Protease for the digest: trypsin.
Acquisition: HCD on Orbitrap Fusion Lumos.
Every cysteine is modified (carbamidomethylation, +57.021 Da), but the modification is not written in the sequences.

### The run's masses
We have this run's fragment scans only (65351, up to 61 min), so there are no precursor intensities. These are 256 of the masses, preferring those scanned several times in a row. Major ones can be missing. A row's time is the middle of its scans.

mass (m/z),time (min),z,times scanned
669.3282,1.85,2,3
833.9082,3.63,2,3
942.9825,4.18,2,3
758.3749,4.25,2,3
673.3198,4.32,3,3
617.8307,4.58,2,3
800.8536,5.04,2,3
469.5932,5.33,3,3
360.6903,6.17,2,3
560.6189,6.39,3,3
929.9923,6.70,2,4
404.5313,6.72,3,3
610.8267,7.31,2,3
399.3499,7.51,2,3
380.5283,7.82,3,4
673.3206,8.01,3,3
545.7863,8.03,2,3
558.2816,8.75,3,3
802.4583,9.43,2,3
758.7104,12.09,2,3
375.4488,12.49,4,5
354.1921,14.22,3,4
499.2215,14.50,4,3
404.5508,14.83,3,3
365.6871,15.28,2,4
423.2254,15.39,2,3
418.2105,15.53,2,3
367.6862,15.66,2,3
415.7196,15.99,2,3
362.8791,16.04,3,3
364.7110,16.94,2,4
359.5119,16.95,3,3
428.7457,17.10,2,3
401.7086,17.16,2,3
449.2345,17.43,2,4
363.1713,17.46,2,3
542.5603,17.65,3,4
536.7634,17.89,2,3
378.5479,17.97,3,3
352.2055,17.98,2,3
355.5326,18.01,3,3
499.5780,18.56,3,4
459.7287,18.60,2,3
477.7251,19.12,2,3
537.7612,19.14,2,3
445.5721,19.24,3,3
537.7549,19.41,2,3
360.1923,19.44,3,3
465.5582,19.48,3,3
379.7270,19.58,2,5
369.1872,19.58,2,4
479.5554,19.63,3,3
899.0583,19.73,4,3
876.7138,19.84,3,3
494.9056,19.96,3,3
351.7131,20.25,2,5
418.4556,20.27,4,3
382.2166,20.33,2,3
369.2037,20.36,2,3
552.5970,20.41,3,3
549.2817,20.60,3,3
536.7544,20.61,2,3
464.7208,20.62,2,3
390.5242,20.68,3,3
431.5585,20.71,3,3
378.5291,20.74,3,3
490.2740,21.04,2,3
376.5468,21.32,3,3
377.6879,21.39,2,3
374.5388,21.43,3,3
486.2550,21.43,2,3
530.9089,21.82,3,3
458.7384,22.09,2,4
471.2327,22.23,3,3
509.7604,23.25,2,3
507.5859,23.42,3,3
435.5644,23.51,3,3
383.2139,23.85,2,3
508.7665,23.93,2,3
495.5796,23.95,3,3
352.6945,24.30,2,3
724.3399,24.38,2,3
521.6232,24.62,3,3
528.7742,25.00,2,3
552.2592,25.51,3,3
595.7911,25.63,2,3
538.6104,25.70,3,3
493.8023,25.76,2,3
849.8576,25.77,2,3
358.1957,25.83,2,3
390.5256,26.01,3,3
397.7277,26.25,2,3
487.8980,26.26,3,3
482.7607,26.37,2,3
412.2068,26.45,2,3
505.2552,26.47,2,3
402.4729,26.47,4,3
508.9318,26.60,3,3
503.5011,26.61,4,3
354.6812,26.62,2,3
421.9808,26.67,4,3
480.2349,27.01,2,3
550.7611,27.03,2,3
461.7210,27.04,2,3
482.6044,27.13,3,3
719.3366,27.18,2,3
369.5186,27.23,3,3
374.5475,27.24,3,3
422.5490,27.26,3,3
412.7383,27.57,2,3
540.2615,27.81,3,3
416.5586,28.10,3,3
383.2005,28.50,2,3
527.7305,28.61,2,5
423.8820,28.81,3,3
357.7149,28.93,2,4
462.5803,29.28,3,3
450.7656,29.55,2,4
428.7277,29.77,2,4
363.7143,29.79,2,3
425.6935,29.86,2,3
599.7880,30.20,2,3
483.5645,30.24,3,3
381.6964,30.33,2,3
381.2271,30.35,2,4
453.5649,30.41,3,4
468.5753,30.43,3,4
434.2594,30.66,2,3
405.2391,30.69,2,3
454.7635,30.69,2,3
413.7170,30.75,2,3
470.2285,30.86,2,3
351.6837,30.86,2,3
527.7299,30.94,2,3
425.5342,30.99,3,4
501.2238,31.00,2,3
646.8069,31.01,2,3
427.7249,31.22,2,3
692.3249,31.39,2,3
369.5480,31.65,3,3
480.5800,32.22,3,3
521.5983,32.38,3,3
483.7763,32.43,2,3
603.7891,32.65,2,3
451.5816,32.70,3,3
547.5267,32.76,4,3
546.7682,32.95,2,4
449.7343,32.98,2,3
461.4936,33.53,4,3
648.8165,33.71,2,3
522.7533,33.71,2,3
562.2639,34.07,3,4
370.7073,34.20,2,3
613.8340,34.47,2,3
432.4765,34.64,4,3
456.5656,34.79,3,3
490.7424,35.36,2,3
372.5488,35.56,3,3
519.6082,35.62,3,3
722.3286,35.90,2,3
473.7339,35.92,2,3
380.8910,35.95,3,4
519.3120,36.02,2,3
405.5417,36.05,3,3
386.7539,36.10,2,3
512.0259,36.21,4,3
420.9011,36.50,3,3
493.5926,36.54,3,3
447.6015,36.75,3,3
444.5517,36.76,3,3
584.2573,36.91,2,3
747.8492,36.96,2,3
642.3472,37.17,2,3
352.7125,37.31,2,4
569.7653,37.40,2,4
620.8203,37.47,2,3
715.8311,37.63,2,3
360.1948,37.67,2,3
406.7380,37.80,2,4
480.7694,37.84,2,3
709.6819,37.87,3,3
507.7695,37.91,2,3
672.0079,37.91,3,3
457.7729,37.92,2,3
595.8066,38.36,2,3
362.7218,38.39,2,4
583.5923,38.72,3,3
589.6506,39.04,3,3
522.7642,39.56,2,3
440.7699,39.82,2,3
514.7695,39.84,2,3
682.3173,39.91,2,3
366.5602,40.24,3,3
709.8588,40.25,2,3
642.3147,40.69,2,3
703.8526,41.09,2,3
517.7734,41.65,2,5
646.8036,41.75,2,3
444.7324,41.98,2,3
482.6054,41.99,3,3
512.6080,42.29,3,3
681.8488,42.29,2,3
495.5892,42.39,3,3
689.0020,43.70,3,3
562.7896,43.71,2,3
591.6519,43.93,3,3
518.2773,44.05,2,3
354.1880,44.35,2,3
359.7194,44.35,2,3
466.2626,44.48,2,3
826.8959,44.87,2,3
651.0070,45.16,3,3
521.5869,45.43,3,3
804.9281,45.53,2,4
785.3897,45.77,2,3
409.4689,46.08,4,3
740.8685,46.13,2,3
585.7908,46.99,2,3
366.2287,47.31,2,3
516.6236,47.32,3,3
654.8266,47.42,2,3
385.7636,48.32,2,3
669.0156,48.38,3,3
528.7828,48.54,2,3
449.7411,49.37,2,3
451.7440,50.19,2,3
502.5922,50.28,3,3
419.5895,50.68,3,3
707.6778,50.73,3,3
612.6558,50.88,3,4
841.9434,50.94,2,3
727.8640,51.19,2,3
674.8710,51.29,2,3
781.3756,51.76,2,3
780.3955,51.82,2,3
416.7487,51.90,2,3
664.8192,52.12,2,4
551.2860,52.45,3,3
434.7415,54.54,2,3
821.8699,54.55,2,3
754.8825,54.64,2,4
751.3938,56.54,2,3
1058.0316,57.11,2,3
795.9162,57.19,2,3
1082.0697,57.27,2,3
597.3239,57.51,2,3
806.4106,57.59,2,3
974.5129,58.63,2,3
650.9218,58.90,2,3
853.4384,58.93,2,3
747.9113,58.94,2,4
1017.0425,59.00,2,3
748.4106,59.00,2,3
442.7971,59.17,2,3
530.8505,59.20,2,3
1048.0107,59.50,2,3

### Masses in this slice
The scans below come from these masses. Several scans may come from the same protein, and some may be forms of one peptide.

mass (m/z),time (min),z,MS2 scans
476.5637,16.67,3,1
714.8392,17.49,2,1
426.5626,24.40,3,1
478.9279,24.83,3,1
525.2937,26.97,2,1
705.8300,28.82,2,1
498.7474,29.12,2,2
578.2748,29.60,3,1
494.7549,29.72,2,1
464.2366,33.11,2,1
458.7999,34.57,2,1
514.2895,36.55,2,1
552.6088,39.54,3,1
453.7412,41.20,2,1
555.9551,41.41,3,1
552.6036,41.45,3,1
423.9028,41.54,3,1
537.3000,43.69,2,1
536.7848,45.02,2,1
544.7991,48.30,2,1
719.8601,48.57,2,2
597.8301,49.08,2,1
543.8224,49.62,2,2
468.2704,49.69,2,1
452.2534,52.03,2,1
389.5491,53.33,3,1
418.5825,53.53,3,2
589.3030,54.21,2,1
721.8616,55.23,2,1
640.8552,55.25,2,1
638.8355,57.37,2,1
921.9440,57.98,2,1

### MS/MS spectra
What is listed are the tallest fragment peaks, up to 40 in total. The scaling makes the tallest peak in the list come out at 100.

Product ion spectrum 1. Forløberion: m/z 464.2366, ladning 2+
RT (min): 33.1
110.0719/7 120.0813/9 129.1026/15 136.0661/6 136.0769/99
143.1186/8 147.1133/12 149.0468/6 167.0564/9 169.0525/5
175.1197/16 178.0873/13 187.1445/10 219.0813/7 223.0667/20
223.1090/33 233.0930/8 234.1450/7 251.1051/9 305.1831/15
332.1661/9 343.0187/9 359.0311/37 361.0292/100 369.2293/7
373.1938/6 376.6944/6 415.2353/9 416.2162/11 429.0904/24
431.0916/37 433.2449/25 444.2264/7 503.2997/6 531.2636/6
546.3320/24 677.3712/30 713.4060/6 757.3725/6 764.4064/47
First choice: YSMIQASK
Reliability: very high, 99%
Annotated peaks: {"y(1)+": 147.1133, "y(2)+": 234.1450, "y(3)+": 305.1831, "y(4)+": 433.2449, "y(5)+": 546.3320, "y(6)+": 677.3712, "y(7)+": 764.4064, "b(2)+": 251.1051, "y(1)-H2O+": 129.1026, "y(4)-H2O+": 415.2353, "y(4)-NH3+": 416.2162, "b(2)-H2O+": 233.0930, "a(2)+": 223.1090, "internal-SM": 219.0813, "internal-SMI": 332.1661, "internal-MIQ": 373.1938, "immonium Y": 136.0769}

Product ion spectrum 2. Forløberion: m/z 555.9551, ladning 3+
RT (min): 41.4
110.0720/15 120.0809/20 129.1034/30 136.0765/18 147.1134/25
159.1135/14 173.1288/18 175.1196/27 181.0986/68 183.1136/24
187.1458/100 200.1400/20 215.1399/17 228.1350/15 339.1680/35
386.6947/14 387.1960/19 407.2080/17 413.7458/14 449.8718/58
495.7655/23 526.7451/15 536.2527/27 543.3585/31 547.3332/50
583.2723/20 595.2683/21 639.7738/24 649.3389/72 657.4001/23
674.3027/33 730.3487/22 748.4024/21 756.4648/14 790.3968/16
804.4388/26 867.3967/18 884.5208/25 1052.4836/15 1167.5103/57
First choice: RFNEKDQVLETMR
Reliability: very high, 99%
Annotated peaks: {"y(1)+": 175.1196, "y(3)+": 407.2080, "y(4)+": 536.2527, "y(5)+": 649.3389, "y(6)+": 748.4024, "b(6)+": 790.3968, "b(6)-H2O++": 386.6947, "immonium F": 120.0809}

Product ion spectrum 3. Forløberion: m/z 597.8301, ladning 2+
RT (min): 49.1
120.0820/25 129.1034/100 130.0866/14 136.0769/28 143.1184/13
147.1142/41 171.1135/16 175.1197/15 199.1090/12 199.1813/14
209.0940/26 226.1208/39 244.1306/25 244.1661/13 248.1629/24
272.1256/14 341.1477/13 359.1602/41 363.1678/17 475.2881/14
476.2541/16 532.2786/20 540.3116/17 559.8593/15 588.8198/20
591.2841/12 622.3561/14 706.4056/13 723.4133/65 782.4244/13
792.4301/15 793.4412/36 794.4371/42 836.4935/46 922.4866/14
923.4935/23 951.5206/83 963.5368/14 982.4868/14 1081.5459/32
First choice: DKDITFNITK
Reliability: very high, 99%
Annotated peaks: {"y(1)+": 147.1142, "y(2)+": 248.1629, "y(4)+": 475.2881, "y(5)+": 622.3561, "y(6)+": 723.4133, "y(7)+": 836.4935, "y(8)+": 951.5206, "y(8)++": 476.2541, "y(9)++": 540.3116, "b(2)+": 244.1306, "b(3)+": 359.1602, "y(1)-H2O+": 129.1034, "y(1)-NH3+": 130.0866, "b(2)-H2O+": 226.1208, "b(3)-H2O+": 341.1477, "precursor-H2O++": 588.8198, "internal-TFN": 363.1678, "immonium F": 120.0820}

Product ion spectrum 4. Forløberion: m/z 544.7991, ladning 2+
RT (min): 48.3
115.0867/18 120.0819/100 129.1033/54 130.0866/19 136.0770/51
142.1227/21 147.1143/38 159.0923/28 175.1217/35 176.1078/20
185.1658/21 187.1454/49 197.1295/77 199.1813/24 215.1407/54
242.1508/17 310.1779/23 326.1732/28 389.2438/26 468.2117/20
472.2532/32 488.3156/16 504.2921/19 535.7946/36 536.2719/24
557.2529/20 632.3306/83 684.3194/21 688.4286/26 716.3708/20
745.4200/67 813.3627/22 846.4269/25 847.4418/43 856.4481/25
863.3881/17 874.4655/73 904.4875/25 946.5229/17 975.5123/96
First choice: ITEIGAN[Deamidated]LEK
Reliability: high, 95%
Annotated peaks: {"y(1)+": 147.1143, "y(3)+": 389.2438, "y(6)+": 632.3306, "y(7)+": 745.4200, "y(8)+": 874.4655, "y(9)+": 975.5123, "b(2)+": 215.1407, "y(1)-H2O+": 129.1033, "y(1)-NH3+": 130.0866, "y(8)-H2O+": 856.4481, "b(2)-H2O+": 197.1295, "b(3)-H2O+": 326.1732, "a(2)+": 187.1454, "precursor-H2O++": 535.7946, "internal-IGA": 242.1508}

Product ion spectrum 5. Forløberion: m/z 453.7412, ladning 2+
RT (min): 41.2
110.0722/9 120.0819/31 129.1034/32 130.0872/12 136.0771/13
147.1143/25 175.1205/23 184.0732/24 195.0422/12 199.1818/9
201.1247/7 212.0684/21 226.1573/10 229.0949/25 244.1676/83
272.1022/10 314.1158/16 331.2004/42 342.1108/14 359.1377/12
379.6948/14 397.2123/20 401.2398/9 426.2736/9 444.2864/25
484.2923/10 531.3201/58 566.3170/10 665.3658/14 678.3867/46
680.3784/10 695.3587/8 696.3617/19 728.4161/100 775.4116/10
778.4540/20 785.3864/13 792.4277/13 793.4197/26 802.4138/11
First choice: NNFSLSPK
Reliability: very high, 99%
Annotated peaks: {"y(1)+": 147.1143, "y(2)+": 244.1676, "y(3)+": 331.2004, "y(4)+": 444.2864, "y(5)+": 531.3201, "y(6)+": 678.3867, "y(7)+": 792.4277, "b(2)+": 229.0949, "y(1)-H2O+": 129.1034, "y(1)-NH3+": 130.0872, "y(2)-H2O+": 226.1573, "y(4)-H2O+": 426.2736, "y(7)-NH3+": 775.4116, "b(2)-NH3+": 212.0684, "b(3)-NH3+": 359.1377, "internal-SL": 201.1247, "immonium F": 120.0819}

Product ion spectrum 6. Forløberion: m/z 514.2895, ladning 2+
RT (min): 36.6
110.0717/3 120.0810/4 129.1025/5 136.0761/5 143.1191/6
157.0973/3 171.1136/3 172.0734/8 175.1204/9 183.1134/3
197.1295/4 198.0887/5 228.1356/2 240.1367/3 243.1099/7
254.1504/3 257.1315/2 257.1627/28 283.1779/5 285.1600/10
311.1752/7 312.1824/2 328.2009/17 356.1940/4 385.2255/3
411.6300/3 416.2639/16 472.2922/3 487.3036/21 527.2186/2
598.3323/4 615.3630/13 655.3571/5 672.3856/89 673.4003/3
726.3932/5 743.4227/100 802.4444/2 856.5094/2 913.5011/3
First choice: GGGLAGQAGAIR
Reliability: very high, 99%
Annotated peaks: {"y(1)+": 175.1204, "y(4)+": 416.2639, "y(5)+": 487.3036, "y(6)+": 615.3630, "y(7)+": 672.3856, "y(8)+": 743.4227, "y(9)+": 856.5094, "b(3)+": 172.0734, "b(4)+": 285.1600, "b(5)+": 356.1940, "y(6)-NH3+": 598.3323, "y(7)-NH3+": 655.3571, "y(8)-NH3+": 726.3932, "a(4)+": 257.1627, "a(5)+": 328.2009, "internal-GL-CO": 143.1191, "internal-GL": 171.1136, "internal-GGL": 228.1356}

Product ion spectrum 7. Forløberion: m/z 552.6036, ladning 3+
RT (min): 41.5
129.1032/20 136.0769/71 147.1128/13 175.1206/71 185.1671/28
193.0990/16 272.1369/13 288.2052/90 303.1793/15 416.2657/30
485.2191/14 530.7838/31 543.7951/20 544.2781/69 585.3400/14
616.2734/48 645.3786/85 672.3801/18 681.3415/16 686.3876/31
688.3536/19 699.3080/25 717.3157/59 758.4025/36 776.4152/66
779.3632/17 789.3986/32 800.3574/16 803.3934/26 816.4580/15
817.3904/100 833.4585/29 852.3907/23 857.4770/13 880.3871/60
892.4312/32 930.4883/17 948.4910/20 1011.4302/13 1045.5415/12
First choice: SRQQ[Deamidated]DTYMTQLQR
Reliability: low, 55%
Lower-ranked matches: SRQ[Deamidated]QDTYMTQLQR [low, 45%]
Same sequence; the site is what is uncertain.
Annotated peaks for the first candidate: {"y(1)+": 175.1206, "y(2)+": 303.1793, "y(3)+": 416.2657, "y(5)+": 645.3786, "y(6)+": 776.4152, "b(5)+": 616.2734, "b(6)+": 717.3157, "b(7)+": 880.3871, "b(8)+": 1011.4302, "y(6)-H2O+": 758.4025, "b(6)-H2O+": 699.3080, "a(7)+": 852.3907, "immonium Y": 136.0769}

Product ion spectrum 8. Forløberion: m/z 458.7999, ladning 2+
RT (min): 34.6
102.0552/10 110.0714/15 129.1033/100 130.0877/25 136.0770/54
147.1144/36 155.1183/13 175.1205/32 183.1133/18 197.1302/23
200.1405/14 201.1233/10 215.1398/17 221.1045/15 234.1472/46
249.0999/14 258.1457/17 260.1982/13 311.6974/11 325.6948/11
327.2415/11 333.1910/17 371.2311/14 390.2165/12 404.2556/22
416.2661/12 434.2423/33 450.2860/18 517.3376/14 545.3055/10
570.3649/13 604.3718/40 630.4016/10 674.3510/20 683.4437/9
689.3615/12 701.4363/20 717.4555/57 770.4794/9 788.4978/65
First choice: KAISLGISK
Reliability: very high, 99%
Annotated peaks: {"y(1)+": 147.1144, "y(2)+": 234.1472, "y(4)+": 404.2556, "y(5)+": 517.3376, "y(6)+": 604.3718, "y(7)+": 717.4555, "y(8)+": 788.4978, "b(2)+": 200.1405, "b(6)+": 570.3649, "b(7)+": 683.4437, "b(8)+": 770.4794, "y(1)-H2O+": 129.1033, "y(1)-NH3+": 130.0877, "b(2)-NH3+": 183.1133, "precursor-NH3++": 450.2860, "internal-IS": 201.1233, "internal-SLG": 258.1457, "internal-ISLG": 371.2311}

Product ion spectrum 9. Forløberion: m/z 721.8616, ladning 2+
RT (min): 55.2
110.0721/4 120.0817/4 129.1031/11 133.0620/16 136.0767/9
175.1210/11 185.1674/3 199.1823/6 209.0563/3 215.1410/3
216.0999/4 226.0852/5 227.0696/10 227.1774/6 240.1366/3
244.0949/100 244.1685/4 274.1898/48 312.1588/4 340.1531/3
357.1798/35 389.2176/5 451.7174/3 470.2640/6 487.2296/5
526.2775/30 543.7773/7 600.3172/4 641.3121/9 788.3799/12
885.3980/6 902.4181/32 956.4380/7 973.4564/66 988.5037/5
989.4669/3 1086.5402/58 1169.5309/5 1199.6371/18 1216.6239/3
First choice: DQILANFDHDVR
Reliability: very high, 99%
Annotated peaks: {"y(1)+": 175.1210, "y(2)+": 274.1898, "y(3)+": 389.2176, "y(4)+": 526.2775, "y(5)+": 641.3121, "y(6)+": 788.3799, "y(7)+": 902.4181, "y(7)++": 451.7174, "y(8)+": 973.4564, "y(8)++": 487.2296, "y(9)+": 1086.5402, "y(9)++": 543.7773, "y(10)+": 1199.6371, "y(10)++": 600.3172, "b(2)+": 244.0949, "b(3)+": 357.1798, "b(4)+": 470.2640, "b(10)+": 1169.5309, "y(7)-NH3+": 885.3980, "y(8)-NH3+": 956.4380, "b(2)-H2O+": 226.0852, "b(2)-NH3+": 227.0696, "b(3)-NH3+": 340.1531, "a(2)+": 216.0999, "internal-IL-CO": 199.1823, "internal-IL": 227.1774, "immonium H": 110.0721, "immonium F": 120.0817}

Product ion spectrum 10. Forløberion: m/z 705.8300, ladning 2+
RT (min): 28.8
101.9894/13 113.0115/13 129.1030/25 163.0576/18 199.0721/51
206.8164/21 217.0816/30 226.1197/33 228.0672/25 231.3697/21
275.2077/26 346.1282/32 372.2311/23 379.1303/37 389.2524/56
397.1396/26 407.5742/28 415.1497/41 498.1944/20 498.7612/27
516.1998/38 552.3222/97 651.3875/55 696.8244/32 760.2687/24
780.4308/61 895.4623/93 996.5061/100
First choice: [Gln->pyro-Glu]-QSSETDEVYNKK
Reliability: very high, 99%
Annotated peaks: {"y(2)+": 275.2077, "y(3)+": 389.2524, "y(4)+": 552.3222, "y(5)+": 651.3875, "y(6)+": 780.4308, "y(7)+": 895.4623, "y(8)+": 996.5061, "y(8)++": 498.7612, "b(2)+": 199.0721, "b(4)+": 415.1497, "b(5)+": 516.1998, "b(7)+": 760.2687, "y(1)-H2O+": 129.1030, "y(3)-NH3+": 372.2311, "b(4)-H2O+": 397.1396, "b(5)-H2O+": 498.1944, "precursor-H2O++": 696.8244, "internal-SE": 217.0816, "internal-ETD": 346.1282}

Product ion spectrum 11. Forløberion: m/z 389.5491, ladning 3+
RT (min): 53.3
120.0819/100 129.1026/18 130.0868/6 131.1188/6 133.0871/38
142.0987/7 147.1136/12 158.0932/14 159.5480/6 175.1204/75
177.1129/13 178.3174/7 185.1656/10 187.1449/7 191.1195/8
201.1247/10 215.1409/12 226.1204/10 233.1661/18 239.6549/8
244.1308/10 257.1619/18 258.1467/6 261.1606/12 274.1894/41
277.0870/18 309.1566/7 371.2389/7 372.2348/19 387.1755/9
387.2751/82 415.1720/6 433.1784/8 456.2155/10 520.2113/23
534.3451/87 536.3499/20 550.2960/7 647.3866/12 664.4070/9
First choice: DKM[Oxidation]ELFLVR
Reliability: very high, 99%
Annotated peaks: {"y(1)+": 175.1204, "y(2)+": 274.1894, "y(3)+": 387.2751, "y(4)+": 534.3451, "b(2)+": 244.1308, "b(4)+": 520.2113, "y(1)-NH3+": 158.0932, "y(2)-NH3+": 257.1619, "b(2)-H2O+": 226.1204, "b(4)-CH4SO+": 456.2155, "internal-LF-CO": 233.1661, "internal-LF": 261.1606, "internal-M[Oxidation]E": 277.0870, "immonium F": 120.0819}

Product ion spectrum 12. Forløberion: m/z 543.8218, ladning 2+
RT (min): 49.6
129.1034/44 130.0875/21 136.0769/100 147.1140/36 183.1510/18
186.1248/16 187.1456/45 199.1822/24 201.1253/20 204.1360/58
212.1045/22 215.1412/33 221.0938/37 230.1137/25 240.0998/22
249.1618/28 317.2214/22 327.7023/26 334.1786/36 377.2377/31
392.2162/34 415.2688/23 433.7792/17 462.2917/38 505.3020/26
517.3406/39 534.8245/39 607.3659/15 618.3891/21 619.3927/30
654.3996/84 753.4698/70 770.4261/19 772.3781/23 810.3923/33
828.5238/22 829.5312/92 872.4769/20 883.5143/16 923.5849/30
First choice: YGIVHSLIGK
Reliability: very high, 99%
Annotated peaks: {"y(1)+": 147.1140, "y(2)+": 204.1360, "y(3)+": 317.2214, "y(5)+": 517.3406, "y(6)+": 654.3996, "y(6)++": 327.7023, "y(7)+": 753.4698, "y(7)++": 377.2377, "y(8)++": 433.7792, "y(9)++": 462.2917, "b(2)+": 221.0938, "b(3)+": 334.1786, "b(7)+": 770.4261, "b(8)+": 883.5143, "y(1)-H2O+": 129.1034, "y(1)-NH3+": 130.0875, "y(2)-H2O+": 186.1248, "internal-SL": 201.1253, "immonium Y": 136.0769}

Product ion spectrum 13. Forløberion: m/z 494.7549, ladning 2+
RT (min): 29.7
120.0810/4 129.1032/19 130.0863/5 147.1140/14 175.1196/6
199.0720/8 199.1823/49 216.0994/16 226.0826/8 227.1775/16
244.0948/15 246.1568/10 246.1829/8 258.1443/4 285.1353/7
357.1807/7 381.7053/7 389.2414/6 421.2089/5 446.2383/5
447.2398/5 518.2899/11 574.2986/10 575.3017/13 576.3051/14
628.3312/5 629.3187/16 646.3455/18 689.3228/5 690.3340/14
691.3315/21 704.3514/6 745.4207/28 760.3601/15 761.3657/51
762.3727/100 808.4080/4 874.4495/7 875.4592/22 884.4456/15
First choice: NEVQELEK
Reliability: very high, 99%
Annotated peaks: {"y(1)+": 147.1140, "y(3)+": 389.2414, "y(4)+": 518.2899, "y(5)+": 646.3455, "y(6)+": 745.4207, "y(7)+": 874.4495, "b(2)+": 244.0948, "y(1)-H2O+": 129.1032, "y(1)-NH3+": 130.0863, "y(2)-H2O+": 258.1443, "y(5)-H2O+": 628.3312, "y(5)-NH3+": 629.3187, "b(2)-H2O+": 226.0826, "a(2)+": 216.0994, "internal-EVQ": 357.1807}

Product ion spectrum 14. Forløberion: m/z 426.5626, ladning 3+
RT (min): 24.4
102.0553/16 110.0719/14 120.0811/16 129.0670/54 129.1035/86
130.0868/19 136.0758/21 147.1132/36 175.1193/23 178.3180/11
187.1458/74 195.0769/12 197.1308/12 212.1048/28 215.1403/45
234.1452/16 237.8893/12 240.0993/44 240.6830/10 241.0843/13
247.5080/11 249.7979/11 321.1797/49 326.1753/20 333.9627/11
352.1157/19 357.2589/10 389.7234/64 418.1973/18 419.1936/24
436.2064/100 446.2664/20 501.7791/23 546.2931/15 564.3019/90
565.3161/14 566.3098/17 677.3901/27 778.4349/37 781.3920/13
First choice: EQEITIKN[Deamidated]SSK
Reliability: very high, 99%
Annotated peaks: {"y(1)+": 147.1132, "y(2)+": 234.1452, "y(3)+": 321.1797, "y(4)+": 436.2064, "y(5)+": 564.3019, "y(6)+": 677.3901, "y(7)+": 778.4349, "y(7)++": 389.7234, "y(8)++": 446.2664, "y(1)-H2O+": 129.1035, "y(1)-NH3+": 130.0868, "y(4)-H2O+": 418.1973, "y(5)-H2O+": 546.2931, "y(9)-H2O++": 501.7791, "y(10)-NH3++": 566.3098, "b(2)-H2O+": 240.0993, "b(2)-NH3+": 241.0843, "a(1)+": 102.0553, "internal-IT-CO": 187.1458, "internal-IT-H2O": 197.1308, "internal-IT": 215.1403}

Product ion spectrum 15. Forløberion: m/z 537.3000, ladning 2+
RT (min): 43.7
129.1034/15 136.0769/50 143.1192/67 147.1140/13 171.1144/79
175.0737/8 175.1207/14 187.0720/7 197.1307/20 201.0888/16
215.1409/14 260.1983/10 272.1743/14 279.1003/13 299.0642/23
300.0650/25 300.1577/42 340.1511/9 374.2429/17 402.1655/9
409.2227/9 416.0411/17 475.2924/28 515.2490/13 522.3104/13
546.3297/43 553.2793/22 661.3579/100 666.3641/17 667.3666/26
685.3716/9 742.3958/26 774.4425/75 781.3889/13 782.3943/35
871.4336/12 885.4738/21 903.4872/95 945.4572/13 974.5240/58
First choice: VAEIDATNIK
Reliability: very high, 99%
Annotated peaks: {"y(1)+": 147.1140, "y(2)+": 260.1983, "y(3)+": 374.2429, "y(4)+": 475.2924, "y(5)+": 546.3297, "y(6)+": 661.3579, "y(7)+": 774.4425, "y(8)+": 903.4872, "y(9)+": 974.5240, "b(2)+": 171.1144, "b(3)+": 300.1577, "y(1)-H2O+": 129.1034, "y(8)-H2O+": 885.4738, "a(2)+": 143.1192, "internal-DA": 187.0720, "internal-AE": 201.0888, "internal-DATN": 402.1655}
Looks chimeric with: DSEGYIYAR (2+, m/z 537.25): y(1)+ 175.1207, y(3)+ 409.2227, y(4)+ 522.3104, y(5)+ 685.3716, y(6)+ 742.3958, y(7)+ 871.4336

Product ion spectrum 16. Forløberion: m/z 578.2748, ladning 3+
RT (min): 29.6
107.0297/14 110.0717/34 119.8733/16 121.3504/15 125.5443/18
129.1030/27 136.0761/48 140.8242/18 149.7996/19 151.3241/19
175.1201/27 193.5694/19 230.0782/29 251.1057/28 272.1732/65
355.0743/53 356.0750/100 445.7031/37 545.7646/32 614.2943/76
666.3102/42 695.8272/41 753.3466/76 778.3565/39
First choice: NDLYHSLHSSSSTQ[Deamidated]R
Reliability: high, 90%
Annotated peaks: {"y(1)+": 175.1201, "y(6)+": 666.3102, "y(7)+": 753.3466, "y(8)++": 445.7031, "y(10)++": 545.7646, "y(11)++": 614.2943, "y(12)++": 695.8272, "b(2)+": 230.0782, "immonium H": 110.0717, "immonium Y": 136.0761}

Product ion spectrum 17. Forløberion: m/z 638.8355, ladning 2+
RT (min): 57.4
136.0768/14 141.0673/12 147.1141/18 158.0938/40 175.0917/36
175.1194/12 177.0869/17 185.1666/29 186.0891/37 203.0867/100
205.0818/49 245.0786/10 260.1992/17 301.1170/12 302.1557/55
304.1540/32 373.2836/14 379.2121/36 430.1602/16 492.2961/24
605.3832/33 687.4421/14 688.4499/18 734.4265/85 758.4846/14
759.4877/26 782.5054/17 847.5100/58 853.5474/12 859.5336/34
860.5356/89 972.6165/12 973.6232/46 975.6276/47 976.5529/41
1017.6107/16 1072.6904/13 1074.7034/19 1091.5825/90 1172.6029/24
First choice: NADEIELIGFR
Reliability: very high, 99%
Annotated peaks: {"y(1)+": 175.1194, "y(3)+": 379.2121, "y(4)+": 492.2961, "y(5)+": 605.3832, "y(6)+": 734.4265, "y(7)+": 847.5100, "y(8)+": 976.5529, "y(9)+": 1091.5825, "b(2)+": 186.0891, "b(3)+": 301.1170, "b(4)+": 430.1602, "a(2)+": 158.0938}

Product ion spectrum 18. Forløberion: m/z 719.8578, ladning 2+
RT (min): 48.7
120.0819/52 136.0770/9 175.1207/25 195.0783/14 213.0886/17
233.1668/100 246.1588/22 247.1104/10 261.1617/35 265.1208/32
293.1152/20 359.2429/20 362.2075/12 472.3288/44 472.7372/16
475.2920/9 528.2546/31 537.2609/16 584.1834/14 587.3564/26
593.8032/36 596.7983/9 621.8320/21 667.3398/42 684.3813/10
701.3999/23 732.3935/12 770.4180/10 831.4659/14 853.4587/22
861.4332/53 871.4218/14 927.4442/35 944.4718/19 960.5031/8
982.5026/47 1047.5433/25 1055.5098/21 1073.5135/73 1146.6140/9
First choice: EYVSEVEQINTK
Reliability: high, 90%
Annotated peaks: {"y(3)+": 362.2075, "y(4)+": 475.2920, "y(6)+": 732.3935, "y(7)+": 831.4659, "y(8)+": 960.5031, "y(9)+": 1047.5433, "y(10)+": 1146.6140, "b(2)+": 293.1152, "a(2)+": 265.1208, "immonium Y": 136.0770}

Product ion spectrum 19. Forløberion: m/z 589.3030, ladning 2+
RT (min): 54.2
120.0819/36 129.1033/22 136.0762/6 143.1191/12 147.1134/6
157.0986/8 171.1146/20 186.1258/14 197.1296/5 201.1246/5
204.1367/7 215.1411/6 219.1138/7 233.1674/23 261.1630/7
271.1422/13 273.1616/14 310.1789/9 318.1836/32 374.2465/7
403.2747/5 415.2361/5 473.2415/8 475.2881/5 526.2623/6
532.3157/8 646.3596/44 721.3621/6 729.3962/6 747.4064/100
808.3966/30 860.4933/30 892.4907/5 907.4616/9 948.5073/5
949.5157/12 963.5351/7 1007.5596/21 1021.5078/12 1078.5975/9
First choice: GVNVSTFYYK
Reliability: very high, 99%
Annotated peaks: {"y(1)+": 147.1134, "y(2)+": 310.1789, "y(3)+": 473.2415, "y(5)+": 721.3621, "y(6)+": 808.3966, "y(7)+": 907.4616, "y(8)+": 1021.5078, "b(2)+": 157.0986, "b(3)+": 271.1422, "a(2)+": 129.1033, "immonium F": 120.0819, "immonium Y": 136.0762}
Looks chimeric with: VAFITGGGTGLGK (2+, m/z 589.34): b(2)+ 171.1146, y(2)+ 204.1367, b(3)+ 318.1836, y(5)+ 475.2881, b(5)+ 532.3157, b(7)+ 646.3596, y(9)+ 747.4064, y(10)+ 860.4933, y(11)+ 1007.5596, y(12)+ 1078.5975

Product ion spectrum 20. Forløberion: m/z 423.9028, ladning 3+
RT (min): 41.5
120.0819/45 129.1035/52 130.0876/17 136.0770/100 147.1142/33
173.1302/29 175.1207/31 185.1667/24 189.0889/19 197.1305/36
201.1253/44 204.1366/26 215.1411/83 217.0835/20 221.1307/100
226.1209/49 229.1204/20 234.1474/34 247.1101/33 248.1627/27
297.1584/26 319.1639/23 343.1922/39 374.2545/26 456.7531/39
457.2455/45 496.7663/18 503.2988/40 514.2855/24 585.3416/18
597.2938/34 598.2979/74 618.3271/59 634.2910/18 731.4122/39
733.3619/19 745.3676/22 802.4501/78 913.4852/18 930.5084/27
First choice: ELPQALDEAKR
Reliability: very high, 99%
Annotated peaks: {"y(1)+": 175.1207, "y(3)+": 374.2545, "y(4)+": 503.2988, "y(5)+": 618.3271, "y(6)+": 731.4122, "y(7)+": 802.4501, "y(8)+": 930.5084, "y(9)++": 514.2855, "y(9)+++": 343.1922, "y(8)-NH3+": 913.4852, "y(8)-H2O++": 456.7531, "y(8)-NH3++": 457.2455, "a(2)+": 215.1411, "internal-PQA": 297.1584}

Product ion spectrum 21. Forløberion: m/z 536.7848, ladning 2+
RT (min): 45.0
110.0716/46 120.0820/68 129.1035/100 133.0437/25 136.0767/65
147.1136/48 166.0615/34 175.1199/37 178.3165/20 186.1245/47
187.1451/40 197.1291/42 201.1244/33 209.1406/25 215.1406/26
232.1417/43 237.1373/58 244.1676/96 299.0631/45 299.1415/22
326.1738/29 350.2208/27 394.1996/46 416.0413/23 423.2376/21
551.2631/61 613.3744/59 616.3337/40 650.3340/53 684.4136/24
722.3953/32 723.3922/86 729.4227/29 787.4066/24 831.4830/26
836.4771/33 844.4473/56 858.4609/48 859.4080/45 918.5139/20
First choice: VSVHVFGDGR
Reliability: very high, 99%
Annotated peaks: {"y(1)+": 175.1199, "y(2)+": 232.1417, "y(5)+": 551.2631, "y(6)+": 650.3340, "y(7)++": 394.1996, "b(4)+": 423.2376, "immonium H": 110.0716, "immonium F": 120.0820}

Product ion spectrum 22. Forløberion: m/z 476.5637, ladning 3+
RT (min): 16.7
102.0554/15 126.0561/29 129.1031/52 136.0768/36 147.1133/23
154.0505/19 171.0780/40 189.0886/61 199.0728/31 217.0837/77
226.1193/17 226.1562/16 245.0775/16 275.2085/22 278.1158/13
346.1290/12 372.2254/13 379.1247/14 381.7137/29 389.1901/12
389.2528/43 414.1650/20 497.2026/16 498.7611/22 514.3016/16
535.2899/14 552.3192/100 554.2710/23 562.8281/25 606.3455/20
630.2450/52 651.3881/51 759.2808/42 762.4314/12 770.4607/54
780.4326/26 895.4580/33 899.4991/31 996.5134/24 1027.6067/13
Relative to scan 10, the neutral mass is about 17.02 Da heavier. Shared peaks include that scan's y(2)+, y(3)+, y(4)+, y(5)+, y(6)+, y(7)+, y(8)+ and y(8)++.
First choice: QSSETDEVYNKK
Reliability: very high, 99%
Annotated peaks: {"y(1)+": 147.1133, "y(2)+": 275.2085, "y(3)+": 389.2528, "y(4)+": 552.3192, "y(5)+": 651.3881, "y(6)+": 780.4326, "y(7)+": 895.4580, "y(8)+": 996.5134, "y(8)++": 498.7611, "y(1)-H2O+": 129.1031, "y(3)-NH3+": 372.2254, "y(4)-NH3+": 535.2899, "y(6)-H2O+": 762.4314, "y(6)-H2O++": 381.7137, "y(9)-H2O++": 554.2710, "b(2)-NH3+": 199.0728, "b(4)-H2O+": 414.1650, "b(6)-H2O+": 630.2450, "b(7)-H2O+": 759.2808, "internal-SE-CO": 189.0886, "internal-SE": 217.0837, "internal-DE": 245.0775, "internal-YN": 278.1158, "internal-ETD": 346.1290, "immonium E": 102.0554, "immonium Y": 136.0768}

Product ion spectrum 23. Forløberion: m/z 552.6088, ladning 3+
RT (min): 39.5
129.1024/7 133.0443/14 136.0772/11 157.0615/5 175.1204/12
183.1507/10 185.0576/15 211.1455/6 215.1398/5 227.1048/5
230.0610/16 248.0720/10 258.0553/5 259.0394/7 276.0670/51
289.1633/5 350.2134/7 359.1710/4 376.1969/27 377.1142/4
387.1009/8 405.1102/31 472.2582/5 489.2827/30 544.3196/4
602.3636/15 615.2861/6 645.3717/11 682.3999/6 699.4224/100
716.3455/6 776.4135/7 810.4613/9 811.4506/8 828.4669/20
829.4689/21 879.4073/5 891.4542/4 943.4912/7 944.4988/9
First choice: SRQQDTYMTQLQR as its M+1 isotope
Reliability: high, 90%
Annotated peaks: {"y(1)+": 175.1204, "y(4)+": 544.3196, "y(5)+": 645.3717, "y(6)+": 776.4135, "b(5)+": 615.2861, "b(6)+": 716.3455, "b(7)+": 879.4073, "immonium Y": 136.0772}

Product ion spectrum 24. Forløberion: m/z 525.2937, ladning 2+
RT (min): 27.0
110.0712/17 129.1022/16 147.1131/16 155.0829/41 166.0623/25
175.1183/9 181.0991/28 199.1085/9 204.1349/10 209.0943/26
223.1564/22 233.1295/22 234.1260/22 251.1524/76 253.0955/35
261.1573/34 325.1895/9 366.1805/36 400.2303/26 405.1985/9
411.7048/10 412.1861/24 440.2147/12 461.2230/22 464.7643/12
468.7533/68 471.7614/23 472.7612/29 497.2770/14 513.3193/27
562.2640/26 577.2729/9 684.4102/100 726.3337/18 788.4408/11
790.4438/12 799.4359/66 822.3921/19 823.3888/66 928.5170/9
First choice: LHDPNLVGGK
Reliability: very high, 99%
Annotated peaks: {"y(1)+": 147.1131, "y(2)+": 204.1349, "y(3)+": 261.1573, "y(7)+": 684.4102, "y(8)+": 799.4359, "y(9)++": 468.7533, "b(2)+": 251.1524, "b(3)+": 366.1805, "b(5)+": 577.2729, "y(1)-H2O+": 129.1022, "a(2)+": 223.1564, "internal-HD": 253.0955, "internal-PNL": 325.1895, "internal-DPNL": 440.2147, "immonium H": 110.0712}

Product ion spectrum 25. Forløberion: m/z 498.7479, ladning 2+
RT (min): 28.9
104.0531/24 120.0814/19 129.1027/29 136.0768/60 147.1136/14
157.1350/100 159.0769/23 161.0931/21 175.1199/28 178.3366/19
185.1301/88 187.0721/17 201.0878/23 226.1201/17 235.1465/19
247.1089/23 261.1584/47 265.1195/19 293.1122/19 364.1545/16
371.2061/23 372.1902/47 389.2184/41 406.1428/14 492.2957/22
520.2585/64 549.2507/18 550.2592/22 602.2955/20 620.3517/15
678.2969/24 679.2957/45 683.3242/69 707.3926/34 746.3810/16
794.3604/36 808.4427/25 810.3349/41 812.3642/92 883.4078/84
First choice: LAEYMQNK
Reliability: very high, 99%
Annotated peaks: {"y(1)+": 147.1136, "y(2)+": 261.1584, "y(3)+": 389.2184, "y(4)+": 520.2585, "y(5)+": 683.3242, "y(6)+": 812.3642, "y(7)+": 883.4078, "b(2)+": 185.1301, "y(1)-H2O+": 129.1027, "y(3)-H2O+": 371.2061, "y(3)-NH3+": 372.1902, "y(6)-H2O+": 794.3604, "a(2)+": 157.1350, "internal-AE": 201.0878, "internal-AEY": 364.1545, "immonium M": 104.0531, "immonium Y": 136.0768}

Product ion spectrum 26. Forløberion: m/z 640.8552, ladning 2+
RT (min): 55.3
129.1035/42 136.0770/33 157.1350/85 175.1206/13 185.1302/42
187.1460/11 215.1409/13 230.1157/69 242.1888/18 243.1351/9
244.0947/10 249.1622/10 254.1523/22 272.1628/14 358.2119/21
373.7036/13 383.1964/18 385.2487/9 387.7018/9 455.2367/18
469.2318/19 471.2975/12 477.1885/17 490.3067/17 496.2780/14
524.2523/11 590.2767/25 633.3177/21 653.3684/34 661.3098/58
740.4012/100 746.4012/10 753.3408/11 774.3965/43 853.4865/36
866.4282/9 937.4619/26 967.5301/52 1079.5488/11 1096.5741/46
First choice: ALENLSYTTLR
Reliability: high, 90%
Annotated peaks: {"y(1)+": 175.1206, "y(4)+": 490.3067, "y(5)+": 653.3684, "y(6)+": 740.4012, "y(7)+": 853.4865, "y(8)+": 967.5301, "y(9)+": 1096.5741, "b(2)+": 185.1302, "y(9)-NH3+": 1079.5488, "a(2)+": 157.1350, "internal-TL-CO": 187.1460, "internal-TL": 215.1409, "internal-LE": 243.1351, "internal-EN": 244.0947, "immonium Y": 136.0770}

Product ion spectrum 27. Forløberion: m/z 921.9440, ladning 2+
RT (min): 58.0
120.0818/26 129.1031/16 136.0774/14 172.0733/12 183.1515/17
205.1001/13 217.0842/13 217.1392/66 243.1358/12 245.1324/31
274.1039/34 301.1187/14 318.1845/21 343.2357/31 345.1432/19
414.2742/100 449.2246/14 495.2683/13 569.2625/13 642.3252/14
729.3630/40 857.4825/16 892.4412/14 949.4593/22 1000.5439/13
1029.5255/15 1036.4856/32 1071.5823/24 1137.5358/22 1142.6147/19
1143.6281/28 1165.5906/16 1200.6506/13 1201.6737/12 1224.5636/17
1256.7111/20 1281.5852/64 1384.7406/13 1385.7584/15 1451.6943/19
First choice: MLFGLGSTSGYSFNYAK
Reliability: very high, 99%
Annotated peaks: {"y(4)+": 495.2683, "y(5)+": 642.3252, "y(6)+": 729.3630, "y(7)+": 892.4412, "y(8)+": 949.4593, "y(9)+": 1036.4856, "y(10)+": 1137.5358, "y(10)++": 569.2625, "y(11)+": 1224.5636, "y(12)+": 1281.5852, "y(14)+": 1451.6943, "b(2)+": 245.1324, "b(4)+": 449.2246, "y(1)-H2O+": 129.1031, "a(2)+": 217.1392, "internal-FG": 205.1001, "internal-LFG": 318.1845, "immonium F": 120.0818, "immonium Y": 136.0774}
Looks chimeric with: SEGALELADVSNELPGLK (2+, m/z 921.48): b(2)+ 217.0842, b(3)+ 274.1039, b(4)+ 345.1432, y(4)+ 414.2742, y(8)+ 857.4825, y(10)+ 1071.5823, y(11)+ 1142.6147, y(13)+ 1384.7406

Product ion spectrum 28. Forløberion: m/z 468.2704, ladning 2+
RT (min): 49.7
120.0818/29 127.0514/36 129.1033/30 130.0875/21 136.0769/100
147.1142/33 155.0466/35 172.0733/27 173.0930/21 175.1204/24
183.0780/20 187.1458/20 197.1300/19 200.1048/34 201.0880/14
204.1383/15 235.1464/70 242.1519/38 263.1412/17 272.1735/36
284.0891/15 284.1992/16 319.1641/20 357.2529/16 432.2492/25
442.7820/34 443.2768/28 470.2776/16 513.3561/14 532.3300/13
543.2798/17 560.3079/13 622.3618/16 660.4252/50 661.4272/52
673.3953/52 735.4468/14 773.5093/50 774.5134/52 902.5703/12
First choice: YVIQIN[Deamidated]GK
Reliability: very high, 99%
Annotated peaks: {"y(1)+": 147.1142, "y(2)+": 204.1383, "y(3)+": 319.1641, "y(4)+": 432.2492, "y(5)+": 560.3079, "y(6)+": 673.3953, "b(2)+": 263.1412, "y(1)-H2O+": 129.1033, "y(1)-NH3+": 130.0875, "y(5)-NH3+": 543.2798, "a(2)+": 235.1464, "immonium Y": 136.0769}

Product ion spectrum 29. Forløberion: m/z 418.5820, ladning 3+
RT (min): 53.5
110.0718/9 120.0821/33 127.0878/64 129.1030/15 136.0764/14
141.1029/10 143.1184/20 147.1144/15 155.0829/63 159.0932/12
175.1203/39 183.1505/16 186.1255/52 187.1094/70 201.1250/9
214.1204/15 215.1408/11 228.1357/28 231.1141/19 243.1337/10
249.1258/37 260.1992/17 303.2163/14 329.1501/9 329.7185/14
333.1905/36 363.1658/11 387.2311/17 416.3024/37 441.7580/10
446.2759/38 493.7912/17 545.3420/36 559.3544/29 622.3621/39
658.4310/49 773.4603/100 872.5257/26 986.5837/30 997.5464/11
First choice: GPINVDLELKR
Reliability: very high, 99%
Annotated peaks: {"y(1)+": 175.1203, "y(2)+": 303.2163, "y(3)+": 416.3024, "y(4)+": 545.3420, "y(5)+": 658.4310, "y(5)++": 329.7185, "y(6)+": 773.4603, "y(6)++": 387.2311, "y(7)+": 872.5257, "y(8)++": 493.7912, "b(2)+": 155.0829, "a(2)+": 127.0878, "internal-NV-CO": 186.1255, "internal-NV": 214.1204, "internal-LE-CO": 215.1408, "internal-IN": 228.1357, "internal-LE": 243.1337, "internal-NVD": 329.1501}

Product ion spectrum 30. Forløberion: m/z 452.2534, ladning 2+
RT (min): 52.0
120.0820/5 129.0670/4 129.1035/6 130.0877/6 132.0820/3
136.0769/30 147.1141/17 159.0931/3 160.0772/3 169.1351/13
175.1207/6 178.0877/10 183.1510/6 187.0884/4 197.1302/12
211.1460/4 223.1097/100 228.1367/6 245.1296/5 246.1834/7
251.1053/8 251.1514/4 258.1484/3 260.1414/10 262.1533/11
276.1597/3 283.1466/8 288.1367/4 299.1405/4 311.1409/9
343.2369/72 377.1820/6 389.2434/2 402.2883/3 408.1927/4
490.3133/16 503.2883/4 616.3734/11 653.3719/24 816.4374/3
First choice: TWINIQ[Deamidated]K
Reliability: high, 90%
Annotated peaks: {"y(1)+": 147.1141, "y(2)+": 276.1597, "y(3)+": 389.2434, "y(4)+": 503.2883, "y(5)+": 616.3734, "b(2)+": 288.1367, "y(1)-H2O+": 129.1035, "y(1)-NH3+": 130.0877, "y(2)-H2O+": 258.1484, "a(2)+": 260.1414, "immonium W": 159.0931}

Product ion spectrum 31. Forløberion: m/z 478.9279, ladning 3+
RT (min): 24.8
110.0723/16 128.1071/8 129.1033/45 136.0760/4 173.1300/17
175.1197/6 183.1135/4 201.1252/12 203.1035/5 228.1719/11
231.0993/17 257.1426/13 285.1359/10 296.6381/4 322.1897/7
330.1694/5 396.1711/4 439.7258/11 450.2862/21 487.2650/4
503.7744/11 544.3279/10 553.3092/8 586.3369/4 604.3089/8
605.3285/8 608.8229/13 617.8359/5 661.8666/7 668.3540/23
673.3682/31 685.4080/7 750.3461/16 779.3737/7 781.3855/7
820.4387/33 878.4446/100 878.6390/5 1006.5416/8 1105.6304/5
First choice: VTEVKPSEDFRK
Reliability: very high, 99%
Annotated peaks: {"y(3)+": 450.2862, "y(6)+": 781.3855, "y(7)+": 878.4446, "y(7)++": 439.7258, "y(8)+": 1006.5416, "y(8)++": 503.7744, "y(9)++": 553.3092, "y(10)++": 617.8359, "y(11)++": 668.3540, "b(2)+": 201.1252, "b(3)+": 330.1694, "y(1)-H2O+": 129.1033, "y(10)-H2O++": 608.8229, "b(2)-H2O+": 183.1135, "a(2)+": 173.1300, "internal-TE-CO": 203.1035, "internal-VK": 228.1719, "internal-TE": 231.0993}

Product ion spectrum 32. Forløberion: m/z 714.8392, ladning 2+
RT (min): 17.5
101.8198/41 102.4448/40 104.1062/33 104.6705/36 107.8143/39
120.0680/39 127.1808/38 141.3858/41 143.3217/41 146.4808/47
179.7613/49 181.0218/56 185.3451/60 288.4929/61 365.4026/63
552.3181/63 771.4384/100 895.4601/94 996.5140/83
First choice: QSSETDEVYNKK as its M+1 isotope
Reliability: low, 60%
Lower-ranked matches: Q[Deamidated]SSETDEVYNKK [very low, 5%]; anything else [very low, 35%]
A deamidated peptide is hard to tell from a heavier isotope of the unmodified one.
Annotated peaks for the first candidate: {"y(4)+": 552.3181, "y(7)+": 895.4601, "y(8)+": 996.5140}

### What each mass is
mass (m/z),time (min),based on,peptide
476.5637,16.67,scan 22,QSSETDEVYNKK
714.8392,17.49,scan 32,QSSETDEVYNKK as its M+1 isotope (uncertain)
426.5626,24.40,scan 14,EQEITIKN[Deamidated]SSK
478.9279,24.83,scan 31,VTEVKPSEDFRK
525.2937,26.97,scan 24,LHDPNLVGGK
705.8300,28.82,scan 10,[Gln->pyro-Glu]-QSSETDEVYNKK
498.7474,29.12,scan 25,LAEYMQNK
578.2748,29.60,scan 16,NDLYHSLHSSSSTQ[Deamidated]R
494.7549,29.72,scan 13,NEVQELEK
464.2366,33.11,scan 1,YSMIQASK
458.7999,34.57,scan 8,KAISLGISK
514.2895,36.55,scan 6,GGGLAGQAGAIR
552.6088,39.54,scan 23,SRQQDTYMTQLQR as its M+1 isotope
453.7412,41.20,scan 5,NNFSLSPK
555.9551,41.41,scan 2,RFNEKDQVLETMR
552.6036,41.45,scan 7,SRQQ[Deamidated]DTYMTQLQR (site uncertain)
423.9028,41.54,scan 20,ELPQALDEAKR
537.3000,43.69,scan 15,VAEIDATNIK
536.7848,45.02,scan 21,VSVHVFGDGR
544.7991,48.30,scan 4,ITEIGAN[Deamidated]LEK
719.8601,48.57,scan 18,EYVSEVEQINTK
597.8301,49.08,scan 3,DKDITFNITK
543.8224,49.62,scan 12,YGIVHSLIGK
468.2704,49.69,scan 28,YVIQIN[Deamidated]GK
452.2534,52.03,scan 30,TWINIQ[Deamidated]K
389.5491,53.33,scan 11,DKM[Oxidation]ELFLVR
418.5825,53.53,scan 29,GPINVDLELKR
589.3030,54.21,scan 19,GVNVSTFYYK
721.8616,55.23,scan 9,DQILANFDHDVR
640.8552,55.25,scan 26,ALENLSYTTLR
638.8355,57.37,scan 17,NADEIELIGFR
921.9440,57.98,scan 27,MLFGLGSTSGYSFNYAK